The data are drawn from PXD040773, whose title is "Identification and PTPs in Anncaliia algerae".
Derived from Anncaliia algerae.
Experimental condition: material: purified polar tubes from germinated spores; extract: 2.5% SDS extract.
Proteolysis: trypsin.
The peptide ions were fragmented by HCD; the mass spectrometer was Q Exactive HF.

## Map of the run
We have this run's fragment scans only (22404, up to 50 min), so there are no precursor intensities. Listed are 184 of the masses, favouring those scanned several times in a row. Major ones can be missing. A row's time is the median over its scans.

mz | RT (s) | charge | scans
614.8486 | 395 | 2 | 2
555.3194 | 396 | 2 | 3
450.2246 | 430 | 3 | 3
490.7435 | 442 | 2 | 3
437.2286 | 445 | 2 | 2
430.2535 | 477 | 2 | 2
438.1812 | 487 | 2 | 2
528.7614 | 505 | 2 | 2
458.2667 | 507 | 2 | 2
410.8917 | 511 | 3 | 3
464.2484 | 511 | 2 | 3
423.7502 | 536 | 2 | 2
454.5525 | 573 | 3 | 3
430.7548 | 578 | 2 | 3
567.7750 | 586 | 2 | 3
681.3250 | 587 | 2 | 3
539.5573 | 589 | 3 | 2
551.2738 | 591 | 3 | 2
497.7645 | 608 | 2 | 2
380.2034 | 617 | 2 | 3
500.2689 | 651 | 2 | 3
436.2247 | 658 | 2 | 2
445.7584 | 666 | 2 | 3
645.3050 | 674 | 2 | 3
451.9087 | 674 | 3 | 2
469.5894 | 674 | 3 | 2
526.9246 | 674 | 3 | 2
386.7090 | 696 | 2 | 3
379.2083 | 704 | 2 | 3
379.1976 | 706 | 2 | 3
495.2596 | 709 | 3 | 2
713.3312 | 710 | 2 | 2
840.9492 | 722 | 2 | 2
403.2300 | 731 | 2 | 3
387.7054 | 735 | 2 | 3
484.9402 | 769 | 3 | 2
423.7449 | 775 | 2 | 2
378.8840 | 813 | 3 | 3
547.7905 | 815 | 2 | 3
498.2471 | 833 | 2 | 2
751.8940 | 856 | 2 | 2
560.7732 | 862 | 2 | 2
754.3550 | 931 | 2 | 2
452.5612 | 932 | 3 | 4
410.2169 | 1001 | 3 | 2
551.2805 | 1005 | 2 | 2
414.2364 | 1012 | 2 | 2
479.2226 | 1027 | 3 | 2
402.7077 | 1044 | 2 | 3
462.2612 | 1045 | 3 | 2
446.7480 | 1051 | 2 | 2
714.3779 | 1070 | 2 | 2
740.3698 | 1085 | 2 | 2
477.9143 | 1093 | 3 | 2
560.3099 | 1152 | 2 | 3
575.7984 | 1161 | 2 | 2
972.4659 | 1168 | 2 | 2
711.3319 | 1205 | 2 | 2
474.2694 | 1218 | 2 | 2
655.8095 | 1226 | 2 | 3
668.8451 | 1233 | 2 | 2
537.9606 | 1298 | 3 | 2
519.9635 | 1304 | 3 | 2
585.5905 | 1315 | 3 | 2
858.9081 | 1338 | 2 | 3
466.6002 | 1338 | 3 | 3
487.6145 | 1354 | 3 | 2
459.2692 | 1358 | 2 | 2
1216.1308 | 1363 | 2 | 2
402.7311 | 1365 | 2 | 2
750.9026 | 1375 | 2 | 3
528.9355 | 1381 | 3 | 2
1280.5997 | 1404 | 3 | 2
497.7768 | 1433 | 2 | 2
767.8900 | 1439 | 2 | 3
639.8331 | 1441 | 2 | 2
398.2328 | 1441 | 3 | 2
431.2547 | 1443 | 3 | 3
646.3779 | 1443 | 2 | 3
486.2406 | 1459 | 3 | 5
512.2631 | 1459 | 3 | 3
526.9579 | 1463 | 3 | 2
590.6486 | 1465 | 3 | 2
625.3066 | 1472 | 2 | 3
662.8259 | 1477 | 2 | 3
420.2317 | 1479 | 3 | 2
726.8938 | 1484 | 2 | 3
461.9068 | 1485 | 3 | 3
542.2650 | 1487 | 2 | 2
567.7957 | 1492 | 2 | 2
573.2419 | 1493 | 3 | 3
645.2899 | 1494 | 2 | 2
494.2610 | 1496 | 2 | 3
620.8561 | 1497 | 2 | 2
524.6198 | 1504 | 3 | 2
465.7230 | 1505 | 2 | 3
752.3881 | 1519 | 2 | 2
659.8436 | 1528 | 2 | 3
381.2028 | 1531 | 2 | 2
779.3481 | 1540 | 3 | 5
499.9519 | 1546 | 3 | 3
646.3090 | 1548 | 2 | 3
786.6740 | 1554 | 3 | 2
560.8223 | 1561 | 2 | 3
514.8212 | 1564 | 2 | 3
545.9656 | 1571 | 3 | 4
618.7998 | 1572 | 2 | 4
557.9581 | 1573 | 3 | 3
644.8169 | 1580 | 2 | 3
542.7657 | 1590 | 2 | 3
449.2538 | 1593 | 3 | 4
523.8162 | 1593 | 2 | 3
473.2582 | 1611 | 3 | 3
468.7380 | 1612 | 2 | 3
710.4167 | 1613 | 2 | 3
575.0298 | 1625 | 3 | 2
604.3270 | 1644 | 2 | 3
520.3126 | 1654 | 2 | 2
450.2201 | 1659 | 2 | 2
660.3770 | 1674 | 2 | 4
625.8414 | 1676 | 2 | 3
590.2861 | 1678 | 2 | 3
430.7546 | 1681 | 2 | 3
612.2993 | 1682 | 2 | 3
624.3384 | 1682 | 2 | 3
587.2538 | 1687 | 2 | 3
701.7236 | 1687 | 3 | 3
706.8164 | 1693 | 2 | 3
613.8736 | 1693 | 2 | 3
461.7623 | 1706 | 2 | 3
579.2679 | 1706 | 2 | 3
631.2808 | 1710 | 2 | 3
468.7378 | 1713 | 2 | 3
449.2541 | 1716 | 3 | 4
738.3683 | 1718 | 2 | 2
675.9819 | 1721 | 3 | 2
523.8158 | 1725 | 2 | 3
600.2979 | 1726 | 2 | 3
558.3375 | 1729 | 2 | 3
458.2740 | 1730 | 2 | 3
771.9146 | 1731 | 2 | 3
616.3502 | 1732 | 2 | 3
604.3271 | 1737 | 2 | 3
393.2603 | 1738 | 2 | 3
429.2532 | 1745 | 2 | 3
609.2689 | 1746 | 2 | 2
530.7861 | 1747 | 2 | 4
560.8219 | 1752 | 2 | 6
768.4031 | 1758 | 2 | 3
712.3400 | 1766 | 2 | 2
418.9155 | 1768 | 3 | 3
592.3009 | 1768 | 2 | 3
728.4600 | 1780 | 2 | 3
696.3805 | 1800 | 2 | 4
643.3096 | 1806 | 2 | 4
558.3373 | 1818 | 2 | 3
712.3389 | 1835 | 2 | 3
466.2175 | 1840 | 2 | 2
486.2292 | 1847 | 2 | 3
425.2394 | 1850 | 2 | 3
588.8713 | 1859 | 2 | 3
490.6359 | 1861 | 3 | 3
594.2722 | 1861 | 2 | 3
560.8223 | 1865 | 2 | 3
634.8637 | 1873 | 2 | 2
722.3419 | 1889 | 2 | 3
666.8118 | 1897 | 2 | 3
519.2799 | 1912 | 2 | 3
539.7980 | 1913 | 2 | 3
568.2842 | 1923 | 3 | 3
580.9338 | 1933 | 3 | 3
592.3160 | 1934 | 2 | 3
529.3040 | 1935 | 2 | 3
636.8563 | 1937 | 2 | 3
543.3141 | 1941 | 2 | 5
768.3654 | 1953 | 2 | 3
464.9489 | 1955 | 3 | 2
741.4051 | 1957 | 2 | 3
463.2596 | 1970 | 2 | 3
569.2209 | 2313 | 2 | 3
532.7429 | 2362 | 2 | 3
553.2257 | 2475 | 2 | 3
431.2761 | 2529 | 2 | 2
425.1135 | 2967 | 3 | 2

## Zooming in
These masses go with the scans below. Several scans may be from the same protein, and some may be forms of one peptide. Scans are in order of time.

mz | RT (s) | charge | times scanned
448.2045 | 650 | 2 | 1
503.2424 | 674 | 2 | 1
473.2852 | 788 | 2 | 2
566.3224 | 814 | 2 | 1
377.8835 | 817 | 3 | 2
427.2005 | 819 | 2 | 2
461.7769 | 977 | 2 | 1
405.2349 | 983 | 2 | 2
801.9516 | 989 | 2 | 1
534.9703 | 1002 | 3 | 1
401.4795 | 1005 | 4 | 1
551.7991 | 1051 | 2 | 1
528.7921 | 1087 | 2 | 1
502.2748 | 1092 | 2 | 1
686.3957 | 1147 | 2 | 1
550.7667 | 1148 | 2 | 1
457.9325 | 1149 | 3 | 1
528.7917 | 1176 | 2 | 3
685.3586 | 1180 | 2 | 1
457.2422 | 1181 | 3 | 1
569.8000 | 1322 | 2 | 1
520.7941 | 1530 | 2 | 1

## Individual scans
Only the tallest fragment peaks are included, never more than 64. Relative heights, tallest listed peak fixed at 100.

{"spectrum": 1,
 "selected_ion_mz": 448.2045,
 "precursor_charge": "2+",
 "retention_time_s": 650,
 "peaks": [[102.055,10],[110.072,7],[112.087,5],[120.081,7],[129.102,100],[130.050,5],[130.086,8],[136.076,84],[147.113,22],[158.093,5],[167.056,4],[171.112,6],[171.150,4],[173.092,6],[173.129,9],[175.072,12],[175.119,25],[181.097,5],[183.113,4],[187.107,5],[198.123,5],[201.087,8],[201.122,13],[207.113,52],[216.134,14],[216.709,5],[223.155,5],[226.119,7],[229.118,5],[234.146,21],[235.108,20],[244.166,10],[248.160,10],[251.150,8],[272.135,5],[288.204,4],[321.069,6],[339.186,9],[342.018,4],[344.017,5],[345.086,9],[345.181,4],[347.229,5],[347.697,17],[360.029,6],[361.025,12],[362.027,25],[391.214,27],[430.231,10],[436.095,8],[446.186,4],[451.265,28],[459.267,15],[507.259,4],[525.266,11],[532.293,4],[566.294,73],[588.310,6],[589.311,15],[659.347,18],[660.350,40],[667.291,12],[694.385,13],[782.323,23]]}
Proposed peptide: IDC[Carbamidomethyl]C[Carbamidomethyl]LSK
How sure: 90%
From: Protein YOP1 (H312_00978, A0A059F3U4)
Marked peaks:
y1-H2O+: 129.102
y6+: 782.323
y1+: 147.113
y2+: 234.146
y2-H2O+: 216.134
a2+: 201.122
y5+: 667.291
y1-NH3+: 130.086
b2+: 229.118
y3+: 347.229
y4+: 507.259

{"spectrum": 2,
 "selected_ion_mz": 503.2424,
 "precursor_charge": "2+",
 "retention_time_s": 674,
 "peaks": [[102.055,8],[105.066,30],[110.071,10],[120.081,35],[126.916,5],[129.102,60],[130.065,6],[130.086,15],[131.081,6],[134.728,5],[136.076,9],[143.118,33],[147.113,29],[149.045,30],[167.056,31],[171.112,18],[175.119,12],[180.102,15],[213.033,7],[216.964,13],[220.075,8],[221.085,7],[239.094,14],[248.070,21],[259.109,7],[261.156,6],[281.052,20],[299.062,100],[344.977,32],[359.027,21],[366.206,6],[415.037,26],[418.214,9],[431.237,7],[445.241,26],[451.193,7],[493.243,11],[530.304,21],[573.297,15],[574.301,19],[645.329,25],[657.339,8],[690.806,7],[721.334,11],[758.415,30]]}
Proposed peptide: SC[Carbamidomethyl]LDVQQR
How sure: 90%
From: Farnesyl pyrophosphate synthase (H312_00974, A0A059F382)
Marked peaks:
y6+: 758.415
y5+: 645.329
b2+: 248.070
y4+: 530.304
y1+: 175.119
a2+: 220.075
y3+: 431.237

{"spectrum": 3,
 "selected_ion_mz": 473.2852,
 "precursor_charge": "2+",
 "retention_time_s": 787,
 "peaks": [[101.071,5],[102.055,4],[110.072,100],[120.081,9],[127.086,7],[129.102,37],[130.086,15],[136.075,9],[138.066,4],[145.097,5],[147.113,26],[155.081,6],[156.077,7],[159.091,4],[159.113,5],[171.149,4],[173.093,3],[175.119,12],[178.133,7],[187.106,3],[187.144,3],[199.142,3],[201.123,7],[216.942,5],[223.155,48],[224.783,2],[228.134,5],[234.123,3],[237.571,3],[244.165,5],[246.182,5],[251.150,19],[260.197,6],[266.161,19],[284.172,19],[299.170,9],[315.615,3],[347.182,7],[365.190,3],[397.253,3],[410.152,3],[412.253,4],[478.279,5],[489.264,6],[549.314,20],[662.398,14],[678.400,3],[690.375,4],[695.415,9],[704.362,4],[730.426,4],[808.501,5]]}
Proposed peptide: HINLAIHK
How sure: 99%
From: Histone H2A (H312_02528, A0A059EZ12)
Marked peaks:
imm. H: 110.072
a2+: 223.155
y1-H2O+: 129.102
y1+: 147.113
b5+: 549.314
y2-H2O+: 266.161
y2+: 284.172
b2+: 251.150
y1-NH3+: 130.086
b6+: 662.398
y6+: 695.415
int NLA: 299.170
b3-H2O+: 347.182
int IN: 228.134
y7+: 808.501
b4+: 478.279
int INLA: 412.253
y3+: 397.253
b3+: 365.190
y6-NH3+: 678.400

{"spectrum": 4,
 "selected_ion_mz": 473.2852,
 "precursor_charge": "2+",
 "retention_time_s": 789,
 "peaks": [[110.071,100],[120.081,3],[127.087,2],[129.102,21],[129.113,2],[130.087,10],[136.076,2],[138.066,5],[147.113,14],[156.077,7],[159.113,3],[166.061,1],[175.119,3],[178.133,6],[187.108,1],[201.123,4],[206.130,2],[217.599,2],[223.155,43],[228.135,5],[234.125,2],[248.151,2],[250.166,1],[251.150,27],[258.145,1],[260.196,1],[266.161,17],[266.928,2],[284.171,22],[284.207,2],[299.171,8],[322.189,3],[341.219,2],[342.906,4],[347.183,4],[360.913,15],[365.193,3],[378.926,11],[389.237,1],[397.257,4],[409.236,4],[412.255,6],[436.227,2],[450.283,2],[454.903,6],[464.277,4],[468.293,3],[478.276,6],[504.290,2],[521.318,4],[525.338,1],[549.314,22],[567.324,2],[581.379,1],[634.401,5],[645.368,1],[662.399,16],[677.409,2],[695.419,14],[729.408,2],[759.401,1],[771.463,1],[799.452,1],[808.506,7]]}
The same precursor as scan 3 and at about the same time. Shared peaks include that scan's b4+, b5+, b6+, y1+, y2+, y3+, y6+ and y7+.
Proposed peptide: HINLAIHK
How sure: 99%
From: Histone H2A (H312_02528, A0A059EZ12)
Marked peaks:
imm. H: 110.071
a2+: 223.155
b2+: 251.150
y2+: 284.171
b5+: 549.314
y1-H2O+: 129.102
y2-H2O+: 266.161
b6+: 662.399
y6+: 695.419
y1+: 147.113
y1-NH3+: 130.087
int NLA: 299.171
y7+: 808.506
int INLA: 412.255
b4+: 478.276
int IN: 228.135
a6+: 634.401
b3-H2O+: 347.183
a5+: 521.318
y3+: 397.257
p-H2O++: 464.277
b3+: 365.193
y4+: 468.293
int AIH: 322.189
y4-H2O+: 450.283
int INL: 341.219
b7+: 799.452
y5+: 581.379
a7+: 771.463
b6-NH3+: 645.368

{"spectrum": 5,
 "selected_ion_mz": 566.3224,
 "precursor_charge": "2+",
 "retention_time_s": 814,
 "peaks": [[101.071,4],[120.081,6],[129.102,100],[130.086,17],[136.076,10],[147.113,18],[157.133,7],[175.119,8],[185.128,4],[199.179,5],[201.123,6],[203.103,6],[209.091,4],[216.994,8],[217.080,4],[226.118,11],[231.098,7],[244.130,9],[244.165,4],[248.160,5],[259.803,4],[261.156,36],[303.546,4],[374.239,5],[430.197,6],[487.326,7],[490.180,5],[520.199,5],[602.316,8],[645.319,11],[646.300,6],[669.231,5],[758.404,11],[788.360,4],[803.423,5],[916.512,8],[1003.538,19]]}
Proposed peptide: KSLSNDLINK
How sure: 99%
From: Uncharacterized protein (H312_01102, A0A059F3G4)
Marked peaks:
y1-H2O+: 129.102
y2+: 261.156
y9+: 1003.538
y1+: 147.113
y1-NH3+: 130.086
b7+: 758.404
b6+: 645.319
y2-NH3+: 244.130
y8+: 916.512
y4+: 487.326
y7+: 803.423
y3+: 374.239

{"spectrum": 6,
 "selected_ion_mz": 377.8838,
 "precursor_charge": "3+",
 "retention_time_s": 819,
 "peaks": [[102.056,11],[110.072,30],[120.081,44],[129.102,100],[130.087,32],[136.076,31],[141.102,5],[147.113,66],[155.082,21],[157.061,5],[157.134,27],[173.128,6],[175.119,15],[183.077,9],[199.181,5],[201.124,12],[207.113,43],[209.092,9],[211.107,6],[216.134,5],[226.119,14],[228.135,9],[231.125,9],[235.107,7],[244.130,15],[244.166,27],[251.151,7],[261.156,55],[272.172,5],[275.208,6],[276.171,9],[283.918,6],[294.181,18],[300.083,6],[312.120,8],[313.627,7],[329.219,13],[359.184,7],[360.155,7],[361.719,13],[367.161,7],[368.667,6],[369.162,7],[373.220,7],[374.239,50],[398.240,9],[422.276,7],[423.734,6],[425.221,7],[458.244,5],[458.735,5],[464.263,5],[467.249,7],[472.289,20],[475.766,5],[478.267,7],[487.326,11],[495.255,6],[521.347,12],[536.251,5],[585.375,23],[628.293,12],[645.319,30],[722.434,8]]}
Same neutral mass as scan 5, in a different charge state and at about the same time. The peaks in common include that scan's b6+, y1+, y2+, y3+ and y4+.
Proposed peptide: KSLSNDLINK
How sure: 99%
From: Uncharacterized protein (H312_01102, A0A059F3G4)
Marked peaks:
y1-H2O+: 129.102
y1+: 147.113
y2+: 261.156
y3+: 374.239
y1-NH3+: 130.087
b6+: 645.319
y4++: 244.166
y2-NH3+: 244.130
b3+: 329.219
b6-NH3+: 628.293
y4+: 487.326
b4-H2O+: 398.240
b2+: 216.134

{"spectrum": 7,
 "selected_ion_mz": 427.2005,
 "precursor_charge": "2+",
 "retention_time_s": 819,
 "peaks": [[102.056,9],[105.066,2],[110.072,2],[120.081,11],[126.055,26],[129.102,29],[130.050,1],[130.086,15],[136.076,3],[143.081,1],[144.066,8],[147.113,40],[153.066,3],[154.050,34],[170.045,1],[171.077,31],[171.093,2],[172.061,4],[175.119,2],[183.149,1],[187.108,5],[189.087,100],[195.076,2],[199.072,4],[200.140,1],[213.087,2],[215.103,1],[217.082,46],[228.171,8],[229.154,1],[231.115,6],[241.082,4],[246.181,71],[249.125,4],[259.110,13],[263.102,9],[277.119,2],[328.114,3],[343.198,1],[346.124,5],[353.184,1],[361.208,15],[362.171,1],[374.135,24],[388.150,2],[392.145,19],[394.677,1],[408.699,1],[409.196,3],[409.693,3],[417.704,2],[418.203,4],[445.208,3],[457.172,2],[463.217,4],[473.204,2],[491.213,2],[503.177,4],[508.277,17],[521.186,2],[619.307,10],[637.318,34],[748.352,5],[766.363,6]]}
Proposed peptide: SEEFDVK
How sure: 98%
From: Histone H2A (H312_02528, A0A059EZ12)
Marked peaks:
a2+: 189.087
y2+: 246.181
b2+: 217.082
y1+: 147.113
y5+: 637.318
y1-H2O+: 129.102
int EFD-H2O: 374.135
int EFD: 392.145
y4+: 508.277
y1-NH3+: 130.086
y3+: 361.208
int EF-H2O: 259.110
imm. F: 120.081
y5-H2O+: 619.307
imm. E: 102.056
int FD: 263.102
y2-H2O+: 228.171
y6+: 766.363
int DV-CO: 187.108
b3+: 346.124
y6-H2O+: 748.352
b2-H2O+: 199.072
int EF-CO: 249.125
b3-H2O+: 328.114
int EF: 277.119
int EFDV: 491.213
int EEFD: 521.186
y2-NH3+: 229.154
int FDV: 362.171
y3-H2O+: 343.198
int DV: 215.103

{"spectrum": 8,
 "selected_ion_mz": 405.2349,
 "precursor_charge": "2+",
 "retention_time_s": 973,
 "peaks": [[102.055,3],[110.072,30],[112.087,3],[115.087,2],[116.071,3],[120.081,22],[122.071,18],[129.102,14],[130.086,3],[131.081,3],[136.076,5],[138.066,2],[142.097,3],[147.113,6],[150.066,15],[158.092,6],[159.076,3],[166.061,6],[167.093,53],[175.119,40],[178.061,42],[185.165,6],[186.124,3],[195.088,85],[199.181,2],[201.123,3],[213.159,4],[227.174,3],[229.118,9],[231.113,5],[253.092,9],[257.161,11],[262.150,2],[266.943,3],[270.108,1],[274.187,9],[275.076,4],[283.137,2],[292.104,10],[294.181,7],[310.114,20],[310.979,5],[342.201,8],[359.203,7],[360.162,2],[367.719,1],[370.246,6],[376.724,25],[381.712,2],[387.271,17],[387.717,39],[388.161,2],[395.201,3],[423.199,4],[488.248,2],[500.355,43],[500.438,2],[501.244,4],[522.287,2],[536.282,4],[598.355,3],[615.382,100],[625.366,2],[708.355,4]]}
Proposed peptide: GHDILVR
How sure: 99%
From: Histone H2A (H312_02528, A0A059EZ12)
Marked peaks:
y5+: 615.382
b2+: 195.088
a2+: 167.093
y4+: 500.355
y1+: 175.119
imm. H: 110.072
y6++: 376.724
b3+: 310.114
y3+: 387.271
y2-NH3+: 257.161
b3-H2O+: 292.104
y2+: 274.187
int HD: 253.092
int DI: 229.118
int DIL: 342.201
y1-NH3+: 158.092
int LV-CO: 185.165
y3-NH3+: 370.246
b5+: 536.282
b4+: 423.199
int LV: 213.159
int DI-CO: 201.123
a4+: 395.201
int IL: 227.174
imm. R-NH3: 112.087
y5-NH3+: 598.355
int IL-CO: 199.181
y6-H2O++: 367.719

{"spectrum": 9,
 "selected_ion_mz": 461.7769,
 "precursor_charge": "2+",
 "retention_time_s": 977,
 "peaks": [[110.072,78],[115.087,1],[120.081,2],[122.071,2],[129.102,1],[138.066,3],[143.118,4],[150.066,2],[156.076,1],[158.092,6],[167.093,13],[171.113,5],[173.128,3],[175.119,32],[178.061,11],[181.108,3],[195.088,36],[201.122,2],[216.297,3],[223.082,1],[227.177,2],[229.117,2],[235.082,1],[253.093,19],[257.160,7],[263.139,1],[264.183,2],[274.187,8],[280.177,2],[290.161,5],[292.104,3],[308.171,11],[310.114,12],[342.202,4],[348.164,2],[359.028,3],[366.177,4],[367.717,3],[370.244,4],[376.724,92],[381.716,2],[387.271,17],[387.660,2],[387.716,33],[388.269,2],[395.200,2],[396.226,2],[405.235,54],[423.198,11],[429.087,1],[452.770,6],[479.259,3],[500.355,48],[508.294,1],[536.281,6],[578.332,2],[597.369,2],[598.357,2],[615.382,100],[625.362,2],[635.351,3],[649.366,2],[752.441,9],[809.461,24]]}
Compared with scan 8, the neutral mass is about 113.08 Da heavier. The peaks in common include that scan's y1+, y2+, y3+, y4+, y5+ and y6++. Moved by the same mass: scan 8's b2+ to 308.171 (b3+ here), b3+ to 423.198 (b4+ here), b4+ to 536.281 (b5+ here), b5+ to 649.366 (b6+ here).
Proposed peptide: IGHDILVR
How sure: 99%
From: Histone H2A (H312_02528, A0A059EZ12)
Marked peaks:
y5+: 615.382
y6++: 376.724
imm. H: 110.072
y7++: 405.235
y4+: 500.355
int GH: 195.088
y1+: 175.119
y7+: 809.461
int HD: 253.093
y3+: 387.271
int GH-CO: 167.093
int GHD: 310.114
b3+: 308.171
b4+: 423.198
y6+: 752.441
y2+: 274.187
y2-NH3+: 257.160
p-H2O++: 452.770
b5+: 536.281
y1-NH3+: 158.092
b3-H2O+: 290.161
b2+: 171.113
a2+: 143.118
int DIL: 342.202
y3-NH3+: 370.244
int HDI: 366.177
int HDIL: 479.259
y6-H2O++: 367.717
int DI: 229.117
y7-H2O++: 396.226
a3+: 280.177
y5-NH3+: 598.357
int IL: 227.177
b6+: 649.366
a4+: 395.200
y5-H2O+: 597.369
int DI-CO: 201.122

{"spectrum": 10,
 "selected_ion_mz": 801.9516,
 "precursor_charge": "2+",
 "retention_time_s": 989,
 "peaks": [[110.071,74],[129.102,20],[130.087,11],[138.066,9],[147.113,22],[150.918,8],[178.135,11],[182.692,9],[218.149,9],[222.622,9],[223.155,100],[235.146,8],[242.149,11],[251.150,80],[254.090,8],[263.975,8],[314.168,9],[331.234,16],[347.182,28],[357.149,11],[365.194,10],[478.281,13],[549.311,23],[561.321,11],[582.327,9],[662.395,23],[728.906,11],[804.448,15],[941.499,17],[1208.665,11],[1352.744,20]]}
Relative to scan 3, this peptide measures about 657.33 Da heavier. Shared peaks include that scan's b2+, b3+, b4+, b5+, b6+ and y1+. Moved by the same mass: that scan's y2+ to 941.499 (y8+ here), y6+ to 1352.744 (y12+ here).
Proposed peptide: HINLAIHKDTELAK
How sure: 99%
From: Histone H2A (H312_02528, A0A059EZ12)
Marked peaks:
a2+: 223.155
b2+: 251.150
imm. H: 110.071
b3-H2O+: 347.182
b5+: 549.311
b6+: 662.395
y1+: 147.113
y1-H2O+: 129.102
y12+: 1352.744
y8+: 941.499
y3+: 331.234
y7+: 804.448
b4+: 478.281
y5+: 561.321
b13++: 728.906
y1-NH3+: 130.087
b3+: 365.194
y2+: 218.149
int ELA: 314.168

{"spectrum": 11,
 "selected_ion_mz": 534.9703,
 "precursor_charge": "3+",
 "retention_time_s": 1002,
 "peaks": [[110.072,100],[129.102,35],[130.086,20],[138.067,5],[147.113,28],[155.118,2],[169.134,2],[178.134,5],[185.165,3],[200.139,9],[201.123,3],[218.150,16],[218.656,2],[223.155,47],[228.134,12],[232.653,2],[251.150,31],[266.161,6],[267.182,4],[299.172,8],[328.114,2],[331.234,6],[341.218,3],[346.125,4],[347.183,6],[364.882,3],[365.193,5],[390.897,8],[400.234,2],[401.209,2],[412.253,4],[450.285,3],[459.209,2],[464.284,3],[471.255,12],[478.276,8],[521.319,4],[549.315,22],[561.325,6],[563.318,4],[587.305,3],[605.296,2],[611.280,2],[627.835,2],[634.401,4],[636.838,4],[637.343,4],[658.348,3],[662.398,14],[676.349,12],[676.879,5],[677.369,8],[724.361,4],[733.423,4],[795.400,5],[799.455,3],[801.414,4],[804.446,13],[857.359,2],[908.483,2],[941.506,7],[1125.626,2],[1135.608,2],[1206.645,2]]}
Same neutral mass as scan 10, at another charge and at about the same time. The peaks in common include scan 10's b5+, b6+, y1+, y2+, y3+, y5+, y7+ and y8+.
Proposed peptide: HINLAIHKDTELAK
How sure: 99%
From: Histone H2A (H312_02528, A0A059EZ12)
Marked peaks:
imm. H: 110.072
a2+: 223.155
y1-H2O+: 129.102
b2+: 251.150
y1+: 147.113
b5+: 549.315
y1-NH3+: 130.086
y2+: 218.150
b6+: 662.398
y7+: 804.446
y6+: 676.349
int IN: 228.134
y8++: 471.255
y2-H2O+: 200.139
b4+: 478.276
int NLA: 299.172
y8+: 941.506
y5+: 561.325
b3-H2O+: 347.183
int HK: 266.161
y3+: 331.234
y12++: 676.879
b3+: 365.193
a6+: 634.401
int INLA: 412.253
a5+: 521.319
y13++: 733.423
int DTE: 346.125
b11++ M+1: 637.343
b11++: 636.838
y10++: 563.318
b8++: 464.284
b7+: 799.455
a4+: 450.285
int INL: 341.218
y2-NH3+: 201.123
int DTEL: 459.209
int DTE-H2O: 328.114
b11-H2O++: 627.835
y10+: 1125.626
b7++: 400.234

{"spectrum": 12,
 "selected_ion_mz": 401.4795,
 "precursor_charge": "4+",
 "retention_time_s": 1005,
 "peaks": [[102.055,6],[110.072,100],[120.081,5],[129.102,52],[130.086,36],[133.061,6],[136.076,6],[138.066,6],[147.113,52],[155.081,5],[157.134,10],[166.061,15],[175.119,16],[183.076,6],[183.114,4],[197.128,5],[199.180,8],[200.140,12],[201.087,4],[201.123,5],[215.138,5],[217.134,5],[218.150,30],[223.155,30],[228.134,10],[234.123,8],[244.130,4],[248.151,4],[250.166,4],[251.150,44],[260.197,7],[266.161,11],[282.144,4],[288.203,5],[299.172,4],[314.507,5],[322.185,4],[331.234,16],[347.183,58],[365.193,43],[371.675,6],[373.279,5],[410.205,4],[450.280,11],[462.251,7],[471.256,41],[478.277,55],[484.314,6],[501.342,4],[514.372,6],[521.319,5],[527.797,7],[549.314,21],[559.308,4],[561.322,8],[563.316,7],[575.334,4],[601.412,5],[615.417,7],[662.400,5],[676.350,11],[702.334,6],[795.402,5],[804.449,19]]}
The same neutral mass as scan 11, in a different charge state and at about the same time. Shared peaks include that scan's y1+, y2+, y3+, y5+, y6+, y7+, y8++ and y10++.
Proposed peptide: HINLAIHKDTELAK
How sure: 99%
From: Histone H2A (H312_02528, A0A059EZ12)
Marked peaks:
imm. H: 110.072
b3-H2O+: 347.183
b4+: 478.277
y1+: 147.113
y1-H2O+: 129.102
b2+: 251.150
b3+: 365.193
y8++: 471.256
y1-NH3+: 130.086
y2+: 218.150
a2+: 223.155
b5+: 549.314
y7+: 804.449
y3+: 331.234
y2-H2O+: 200.140
y6+: 676.350
a4+: 450.280
int HK: 266.161
int IN: 228.134
y5+: 561.322
y10++: 563.316
y8-H2O++: 462.251
y9++: 527.797
imm. E: 102.055
y2-NH3+: 201.123
y8+++: 314.507
a5+: 521.319
b6+: 662.400
int AIH: 322.185
int NLA: 299.172
int KD: 244.130

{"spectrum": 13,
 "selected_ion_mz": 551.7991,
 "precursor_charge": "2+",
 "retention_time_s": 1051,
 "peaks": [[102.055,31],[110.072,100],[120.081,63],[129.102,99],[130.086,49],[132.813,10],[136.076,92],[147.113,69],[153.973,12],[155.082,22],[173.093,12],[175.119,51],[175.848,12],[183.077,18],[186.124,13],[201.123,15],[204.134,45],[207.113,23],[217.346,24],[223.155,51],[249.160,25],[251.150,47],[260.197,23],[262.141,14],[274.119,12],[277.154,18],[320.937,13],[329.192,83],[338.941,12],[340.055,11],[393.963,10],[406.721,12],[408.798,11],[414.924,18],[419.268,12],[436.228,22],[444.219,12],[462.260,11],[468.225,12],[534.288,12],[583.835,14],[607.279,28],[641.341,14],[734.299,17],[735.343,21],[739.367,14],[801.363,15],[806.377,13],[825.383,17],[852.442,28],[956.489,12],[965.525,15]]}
Proposed peptide: HLIYNSIDK
How sure: 90%
From: Uncharacterized protein (H312_00648, A0A059F4F6)
Marked peaks:
imm. H: 110.072
y1-H2O+: 129.102
imm. Y: 136.076
y1+: 147.113
a2+: 223.155
y1-NH3+: 130.086
b2+: 251.150
y7+: 852.442
y8+: 965.525
y2+: 262.141
b5+: 641.341
y6+: 739.367
b8+: 956.489
y4+: 462.260

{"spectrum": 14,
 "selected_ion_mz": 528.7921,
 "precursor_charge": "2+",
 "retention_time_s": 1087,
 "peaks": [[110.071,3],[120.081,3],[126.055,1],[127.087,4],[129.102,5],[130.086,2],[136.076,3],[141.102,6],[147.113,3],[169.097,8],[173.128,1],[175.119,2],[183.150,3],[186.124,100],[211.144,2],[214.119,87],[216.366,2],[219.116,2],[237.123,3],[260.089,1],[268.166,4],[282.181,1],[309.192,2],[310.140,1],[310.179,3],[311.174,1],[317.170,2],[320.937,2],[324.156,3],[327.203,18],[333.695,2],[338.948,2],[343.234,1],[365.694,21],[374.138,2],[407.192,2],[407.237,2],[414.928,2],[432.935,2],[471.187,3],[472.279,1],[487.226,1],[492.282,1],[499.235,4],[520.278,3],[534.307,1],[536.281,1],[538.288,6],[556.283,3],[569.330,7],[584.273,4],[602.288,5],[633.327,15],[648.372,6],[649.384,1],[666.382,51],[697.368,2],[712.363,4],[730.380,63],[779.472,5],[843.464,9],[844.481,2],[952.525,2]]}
Proposed peptide: NVIPPEM[Oxidation]LK
How sure: 99%
From: Histone H2A (H312_02528, A0A059EZ12)
Marked peaks:
a2+: 186.124
b2+: 214.119
y6+: 730.380
y6-CH4SO+: 666.382
y6++: 365.694
b3+: 327.203
y5+: 633.327
y7+: 843.464
y5-CH4SO+: 569.330
y1-H2O+: 129.102
y6-H2O+: 712.363
int PPEM[Oxidation]L: 584.273
int PPE: 324.156
int IP-CO: 183.150
p-NH3++: 520.278
int PPEM[Oxidation]: 471.187
b3-NH3+: 310.179
y1+: 147.113
b3-H2O+: 309.192
y6-CH4SO++: 333.695
int IP: 211.144
y3+: 407.237
int PEM[Oxidation]: 374.138
y1-NH3+: 130.086
y5++: 317.170
y3-CH4SO+: 343.234
int PEM[Oxidation]L: 487.226
y4-CH4SO+: 472.279

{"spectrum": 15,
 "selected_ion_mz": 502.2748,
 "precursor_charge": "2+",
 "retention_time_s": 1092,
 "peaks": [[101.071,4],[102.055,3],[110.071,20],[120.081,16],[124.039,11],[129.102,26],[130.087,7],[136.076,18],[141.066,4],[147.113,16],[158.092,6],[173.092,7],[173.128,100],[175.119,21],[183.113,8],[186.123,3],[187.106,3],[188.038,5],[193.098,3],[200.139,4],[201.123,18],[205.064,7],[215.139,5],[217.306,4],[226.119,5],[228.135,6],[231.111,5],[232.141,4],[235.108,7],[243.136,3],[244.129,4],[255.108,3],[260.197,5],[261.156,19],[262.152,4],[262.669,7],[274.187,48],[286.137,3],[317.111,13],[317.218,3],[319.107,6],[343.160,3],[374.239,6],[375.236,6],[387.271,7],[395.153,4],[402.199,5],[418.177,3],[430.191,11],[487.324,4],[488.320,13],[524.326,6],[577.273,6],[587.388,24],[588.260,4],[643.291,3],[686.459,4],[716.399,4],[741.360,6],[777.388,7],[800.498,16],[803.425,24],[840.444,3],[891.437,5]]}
Against scan 6, the neutral mass is about 128.09 Da lighter. Shared peaks include scan 6's y1+, y2+, y3+ and y4+. Shifted by that mass: scan 6's b3+ to 201.123 (b2+ here).
Proposed peptide: SLSNDLINK
How sure: 99%
From: Uncharacterized protein (H312_01102, A0A059F3G4)
Marked peaks:
a2+: 173.128
y1-H2O+: 129.102
y7+: 803.425
y2+: 261.156
b2+: 201.123
y1+: 147.113
int SND: 317.111
int LSND: 430.191
b2-H2O+: 183.113
y1-NH3+: 130.087
y3+: 374.239
b4+: 402.199
y6+: 716.399
y2-NH3+: 244.129
y4+: 487.324
int NDL: 343.160

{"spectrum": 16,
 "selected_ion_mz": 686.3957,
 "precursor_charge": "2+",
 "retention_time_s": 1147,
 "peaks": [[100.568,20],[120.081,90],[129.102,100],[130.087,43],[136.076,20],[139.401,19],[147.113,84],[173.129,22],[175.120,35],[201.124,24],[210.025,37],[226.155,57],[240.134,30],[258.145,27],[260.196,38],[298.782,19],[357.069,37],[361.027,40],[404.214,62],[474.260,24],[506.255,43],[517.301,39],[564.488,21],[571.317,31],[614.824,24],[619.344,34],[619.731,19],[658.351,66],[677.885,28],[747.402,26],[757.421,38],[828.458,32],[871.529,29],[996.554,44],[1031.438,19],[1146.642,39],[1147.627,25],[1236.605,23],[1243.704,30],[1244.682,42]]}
Proposed peptide: KPSSTLQILGAEK
How sure: 99%
From: Nop domain-containing protein (H312_02772, A0A059EY27)
Marked peaks:
y1-H2O+: 129.102
y1+: 147.113
y4+: 404.214
b2+: 226.155
y1-NH3+: 130.087
y5+: 517.301
y11+: 1146.642
y12+: 1243.704
y8+: 871.529
p-NH3++: 677.885
y2-H2O+: 258.145

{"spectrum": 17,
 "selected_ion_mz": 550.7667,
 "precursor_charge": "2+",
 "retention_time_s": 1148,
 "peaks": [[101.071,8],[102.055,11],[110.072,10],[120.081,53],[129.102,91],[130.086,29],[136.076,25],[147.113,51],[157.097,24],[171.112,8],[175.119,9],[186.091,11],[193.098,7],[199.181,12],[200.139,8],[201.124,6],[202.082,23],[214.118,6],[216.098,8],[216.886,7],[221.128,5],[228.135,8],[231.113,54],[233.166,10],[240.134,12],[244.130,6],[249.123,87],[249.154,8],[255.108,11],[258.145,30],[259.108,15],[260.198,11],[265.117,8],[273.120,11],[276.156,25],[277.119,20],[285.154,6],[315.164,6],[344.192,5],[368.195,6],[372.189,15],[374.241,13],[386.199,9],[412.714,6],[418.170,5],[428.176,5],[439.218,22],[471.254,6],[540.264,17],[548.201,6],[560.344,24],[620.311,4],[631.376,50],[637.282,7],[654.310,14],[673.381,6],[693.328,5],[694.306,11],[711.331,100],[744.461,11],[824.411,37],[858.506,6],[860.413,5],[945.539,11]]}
Proposed peptide: EFLGNTYEK
How sure: 99%
From: Protein YOP1 (H312_00978, A0A059F3U4)
Marked peaks:
y6+: 711.331
y1-H2O+: 129.102
a2+: 249.123
imm. F: 120.081
y1+: 147.113
y7+: 824.411
y2-H2O+: 258.145
y1-NH3+: 130.086
imm. Y: 136.076
y2+: 276.156
y3+: 439.218
b2+: 277.119
y4+: 540.264
b2-H2O+: 259.108
b3-H2O+: 372.189
y5+: 654.310
y6-NH3+: 694.306
int GNT: 273.120
int GNT-H2O: 255.108
a1+: 102.055
int NT: 216.098
int LG: 171.112
int TY: 265.117
y5-NH3+: 637.282
int LGN: 285.154
y7++: 412.714
y6-H2O+: 693.328

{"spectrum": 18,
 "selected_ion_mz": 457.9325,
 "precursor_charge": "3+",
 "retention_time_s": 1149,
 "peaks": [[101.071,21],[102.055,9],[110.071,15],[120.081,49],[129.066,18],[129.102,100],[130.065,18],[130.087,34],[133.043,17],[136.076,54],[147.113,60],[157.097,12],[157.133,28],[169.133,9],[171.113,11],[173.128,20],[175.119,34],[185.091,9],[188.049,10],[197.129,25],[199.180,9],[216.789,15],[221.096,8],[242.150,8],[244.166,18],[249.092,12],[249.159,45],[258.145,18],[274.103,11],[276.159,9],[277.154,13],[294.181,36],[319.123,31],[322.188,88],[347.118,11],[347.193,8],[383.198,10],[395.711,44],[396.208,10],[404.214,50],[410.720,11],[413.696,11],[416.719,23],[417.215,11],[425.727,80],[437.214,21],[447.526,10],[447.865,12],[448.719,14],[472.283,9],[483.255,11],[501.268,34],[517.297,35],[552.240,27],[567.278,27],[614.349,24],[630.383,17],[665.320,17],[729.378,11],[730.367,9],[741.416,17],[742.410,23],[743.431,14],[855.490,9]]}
Same neutral mass as scan 16, at another charge and at about the same time. The peaks in common include that scan's y1+, y4+ and y5+.
Proposed peptide: KPSSTLQILGAEK
How sure: 99%
From: Nop domain-containing protein (H312_02772, A0A059EY27)
Marked peaks:
y1-H2O+: 129.102
y1+: 147.113
y4+: 404.214
y5+: 517.297
b5+: 501.268
y1-NH3+: 130.087
b6+: 614.349
b7+: 742.410
imm. Q: 101.071
y2-H2O+: 258.145
y6+: 630.383
y7-NH3+: 741.416
b3++: 157.097
b5-H2O+: 483.255
imm. E: 102.055
y2+: 276.159
b8+: 855.490
int LGA: 242.150
y3+: 347.193

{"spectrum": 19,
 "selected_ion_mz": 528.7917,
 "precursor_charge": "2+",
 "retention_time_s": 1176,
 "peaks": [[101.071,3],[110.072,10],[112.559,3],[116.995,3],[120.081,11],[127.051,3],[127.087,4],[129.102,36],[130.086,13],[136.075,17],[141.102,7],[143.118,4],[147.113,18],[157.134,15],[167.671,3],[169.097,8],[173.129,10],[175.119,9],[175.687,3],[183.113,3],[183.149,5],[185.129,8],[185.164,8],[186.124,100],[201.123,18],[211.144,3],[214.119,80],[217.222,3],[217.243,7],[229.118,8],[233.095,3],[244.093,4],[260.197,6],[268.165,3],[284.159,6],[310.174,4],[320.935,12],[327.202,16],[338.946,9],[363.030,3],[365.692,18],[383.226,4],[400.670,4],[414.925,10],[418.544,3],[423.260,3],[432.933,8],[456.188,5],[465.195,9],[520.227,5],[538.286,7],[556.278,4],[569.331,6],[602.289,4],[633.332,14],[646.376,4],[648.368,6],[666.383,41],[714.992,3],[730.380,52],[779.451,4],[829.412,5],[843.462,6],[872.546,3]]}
The same precursor as scan 14. Shared peaks include scan 14's b2+, b3+, y1+, y5+, y6+, y6++ and y7+.
Proposed peptide: NVIPPEM[Oxidation]LK
How sure: 98%
From: Histone H2A (H312_02528, A0A059EZ12)
Marked peaks:
a2+: 186.124
b2+: 214.119
y6+: 730.380
y6-CH4SO+: 666.383
y1-H2O+: 129.102
y1+: 147.113
y6++: 365.692
b3+: 327.202
y5+: 633.332
y1-NH3+: 130.086
y2+: 260.197
y5-CH4SO+: 569.331
y7+: 843.462
int IP-CO: 183.149
b3-NH3+: 310.174
int IP: 211.144

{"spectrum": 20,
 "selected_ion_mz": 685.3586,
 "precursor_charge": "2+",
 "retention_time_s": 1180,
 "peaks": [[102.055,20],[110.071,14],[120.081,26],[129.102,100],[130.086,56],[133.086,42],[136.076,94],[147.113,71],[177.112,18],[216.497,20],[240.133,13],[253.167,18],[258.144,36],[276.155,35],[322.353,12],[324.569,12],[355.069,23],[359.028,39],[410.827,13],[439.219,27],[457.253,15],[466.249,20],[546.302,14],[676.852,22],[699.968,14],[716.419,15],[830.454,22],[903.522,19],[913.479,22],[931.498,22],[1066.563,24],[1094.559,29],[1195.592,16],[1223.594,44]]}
Relative to scan 17, this peptide measures about 269.18 Da heavier. Recurring here: scan 17's y1+, y2+ and y3+. Moved by the same mass: that scan's b2+ to 546.302 (b4+ here).
Proposed peptide: LREFLGNTYEK
How sure: 99%
From: Protein YOP1 (H312_00978, A0A059F3U4)
Marked peaks:
y1-H2O+: 129.102
imm. Y: 136.076
y1+: 147.113
y1-NH3+: 130.086
b10+: 1223.594
y2-H2O+: 258.144
y2+: 276.155
b9+: 1094.559
y3+: 439.219
imm. F: 120.081
a9+: 1066.563
b8-H2O+: 913.479
b8+: 931.498
b7+: 830.454
p-NH3++: 676.852
b8++: 466.249
imm. E: 102.055
b2-NH3+: 253.167
b8-H2O++: 457.253
b6+: 716.419
b4+: 546.302

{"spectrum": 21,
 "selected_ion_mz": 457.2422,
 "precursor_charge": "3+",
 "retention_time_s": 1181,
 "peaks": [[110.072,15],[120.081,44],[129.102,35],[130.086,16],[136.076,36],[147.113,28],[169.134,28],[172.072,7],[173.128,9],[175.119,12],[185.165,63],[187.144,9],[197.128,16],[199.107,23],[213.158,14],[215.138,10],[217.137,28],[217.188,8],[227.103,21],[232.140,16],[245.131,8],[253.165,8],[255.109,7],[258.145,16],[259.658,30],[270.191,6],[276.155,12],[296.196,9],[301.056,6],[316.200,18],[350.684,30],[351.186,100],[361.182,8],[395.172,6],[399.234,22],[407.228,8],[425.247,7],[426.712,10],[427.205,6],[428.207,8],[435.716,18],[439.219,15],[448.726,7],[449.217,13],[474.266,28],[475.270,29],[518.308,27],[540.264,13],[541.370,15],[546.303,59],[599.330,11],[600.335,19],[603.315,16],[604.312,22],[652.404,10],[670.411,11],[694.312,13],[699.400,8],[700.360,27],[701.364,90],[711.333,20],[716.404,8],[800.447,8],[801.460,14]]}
The same neutral mass as scan 20, at another charge and at about the same time. The peaks in common include scan 20's b4+, b6+, y1+, y2+ and y3+.
Proposed peptide: LREFLGNTYEK
How sure: 99%
From: Protein YOP1 (H312_00978, A0A059F3U4)
Marked peaks:
b4+: 546.303
imm. F: 120.081
imm. Y: 136.076
y1-H2O+: 129.102
y1+: 147.113
a4+: 518.308
b3+: 399.234
y6+: 711.333
y1-NH3+: 130.086
y2-H2O+: 258.145
y3+: 439.219
y4+: 540.264
y6-NH3+: 694.312
y2+: 276.155
b2-NH3+: 253.165
b6+: 716.404
b2+: 270.191

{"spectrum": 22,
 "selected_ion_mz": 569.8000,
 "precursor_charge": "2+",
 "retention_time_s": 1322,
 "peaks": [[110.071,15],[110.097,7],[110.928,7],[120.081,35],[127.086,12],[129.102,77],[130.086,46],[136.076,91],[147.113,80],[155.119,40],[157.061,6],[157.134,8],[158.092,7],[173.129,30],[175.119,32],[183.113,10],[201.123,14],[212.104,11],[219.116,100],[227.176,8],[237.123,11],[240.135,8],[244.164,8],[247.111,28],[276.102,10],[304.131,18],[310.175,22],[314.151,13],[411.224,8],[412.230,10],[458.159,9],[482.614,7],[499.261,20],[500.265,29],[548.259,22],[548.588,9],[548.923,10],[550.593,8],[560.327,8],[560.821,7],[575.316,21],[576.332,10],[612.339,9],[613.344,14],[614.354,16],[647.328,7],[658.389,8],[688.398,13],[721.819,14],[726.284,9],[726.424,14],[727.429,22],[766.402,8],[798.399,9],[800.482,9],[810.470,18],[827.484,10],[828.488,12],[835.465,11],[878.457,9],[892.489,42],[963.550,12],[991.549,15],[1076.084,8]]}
Proposed peptide: M[Oxidation]VGFISNNLK
How sure: 99%
From: Uncharacterized protein (H312_03078, A0A059EXG6)
Marked peaks:
a2+: 219.116
y1+: 147.113
y1-H2O+: 129.102
y1-NH3+: 130.086
y8+: 892.489
imm. F: 120.081
b2+: 247.111
y5+: 575.316
b3+: 304.131
y9+: 991.549
y6+: 688.398
y7+: 835.465
b2-CH4SO+: 183.113
b3-CH4SO+: 240.135

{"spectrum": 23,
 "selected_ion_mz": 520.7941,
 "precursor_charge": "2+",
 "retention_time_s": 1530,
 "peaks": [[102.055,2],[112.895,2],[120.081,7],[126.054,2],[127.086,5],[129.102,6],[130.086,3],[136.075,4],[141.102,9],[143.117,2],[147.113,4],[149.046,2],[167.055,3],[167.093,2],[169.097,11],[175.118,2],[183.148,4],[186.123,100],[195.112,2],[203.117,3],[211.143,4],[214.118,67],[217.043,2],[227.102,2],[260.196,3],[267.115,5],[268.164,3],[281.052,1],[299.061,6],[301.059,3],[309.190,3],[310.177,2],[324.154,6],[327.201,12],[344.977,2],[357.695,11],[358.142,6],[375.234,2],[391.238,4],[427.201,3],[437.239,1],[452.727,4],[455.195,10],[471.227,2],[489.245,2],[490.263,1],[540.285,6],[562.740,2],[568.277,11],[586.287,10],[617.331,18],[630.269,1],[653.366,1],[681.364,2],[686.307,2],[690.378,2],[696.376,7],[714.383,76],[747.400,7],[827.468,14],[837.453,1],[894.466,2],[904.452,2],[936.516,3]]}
Compared with scan 19, this peptide measures about 16.00 Da lighter. Shared peaks include scan 19's b2+, b3+, y1+ and y2+. Moved by the same mass, divided by the ion's charge: that scan's y5+ to 617.331, y6+ to 714.383, y6++ to 357.695, y7+ to 827.468.
Proposed peptide: NVIPPEMLK
How sure: 99%
From: Histone H2A (H312_02528, A0A059EZ12)
Marked peaks:
a2+: 186.123
y6+: 714.383
b2+: 214.118
y5+: 617.331
y7+: 827.468
b3+: 327.201
int PPEML: 568.277
y6++: 357.695
int PPEM: 455.195
y6-H2O+: 696.376
int PPE: 324.154
y1-H2O+: 129.102
int PEM: 358.142
y1+: 147.113
int IP-CO: 183.148
y3+: 391.238
int IP: 211.143
b3-H2O+: 309.190
y1-NH3+: 130.086
y2+: 260.196
int PE: 227.102
int PEML: 471.227
int PP: 195.112
b3-NH3+: 310.177
imm. E: 102.055
b8+: 894.466
int IPPE: 437.239

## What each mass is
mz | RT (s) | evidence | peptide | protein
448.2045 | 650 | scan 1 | IDC[Carbamidomethyl]C[Carbamidomethyl]LSK | Protein YOP1 (A0A059F3U4)
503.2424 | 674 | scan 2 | SC[Carbamidomethyl]LDVQQR | Farnesyl pyrophosphate synthase (A0A059F382)
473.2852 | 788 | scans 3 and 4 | HINLAIHK | Histone H2A (A0A059EZ12)
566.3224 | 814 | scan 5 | KSLSNDLINK | Uncharacterized protein (A0A059F3G4)
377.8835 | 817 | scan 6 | KSLSNDLINK | Uncharacterized protein (A0A059F3G4)
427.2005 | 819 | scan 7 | SEEFDVK | Histone H2A (A0A059EZ12)
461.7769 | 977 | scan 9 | IGHDILVR | Histone H2A (A0A059EZ12)
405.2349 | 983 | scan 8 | GHDILVR | Histone H2A (A0A059EZ12)
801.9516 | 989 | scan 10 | HINLAIHKDTELAK | Histone H2A (A0A059EZ12)
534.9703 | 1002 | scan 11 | HINLAIHKDTELAK | Histone H2A (A0A059EZ12)
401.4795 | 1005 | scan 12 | HINLAIHKDTELAK | Histone H2A (A0A059EZ12)
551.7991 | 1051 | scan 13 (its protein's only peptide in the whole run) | HLIYNSIDK | Uncharacterized protein (A0A059F4F6) (rests on one peptide)
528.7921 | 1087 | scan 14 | NVIPPEM[Oxidation]LK | Histone H2A (A0A059EZ12)
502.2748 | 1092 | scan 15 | SLSNDLINK | Uncharacterized protein (A0A059F3G4)
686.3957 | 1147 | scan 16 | KPSSTLQILGAEK | Nop domain-containing protein (A0A059EY27)
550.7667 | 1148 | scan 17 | EFLGNTYEK | Protein YOP1 (A0A059F3U4)
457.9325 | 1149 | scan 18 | KPSSTLQILGAEK | Nop domain-containing protein (A0A059EY27)
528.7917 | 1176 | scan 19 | NVIPPEM[Oxidation]LK | Histone H2A (A0A059EZ12)
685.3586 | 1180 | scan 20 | LREFLGNTYEK | Protein YOP1 (A0A059F3U4)
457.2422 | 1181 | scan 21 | LREFLGNTYEK | Protein YOP1 (A0A059F3U4)
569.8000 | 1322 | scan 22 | M[Oxidation]VGFISNNLK | Uncharacterized protein (A0A059EXG6)
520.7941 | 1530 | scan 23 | NVIPPEMLK | Histone H2A (A0A059EZ12)

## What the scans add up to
- Scans 1, 17, 20 and 21: 3 peptides of Protein YOP1 (H312_00978, A0A059F3U4). These scans cover residues 101-107 and 112-122 of its 161 residues.
- Scans 3, 4, 7, 8, 9, 10, 11, 12, 14, 19 and 23: 6 peptides of Histone H2A (H312_02528, A0A059EZ12). These scans cover residues 18-24, 83-104 and 110-118 of its 125 residues.
- Scans 5, 6 and 15: 2 peptides of Uncharacterized protein (H312_01102, A0A059F3G4). These scans cover residues 11-20 of its 334 residues.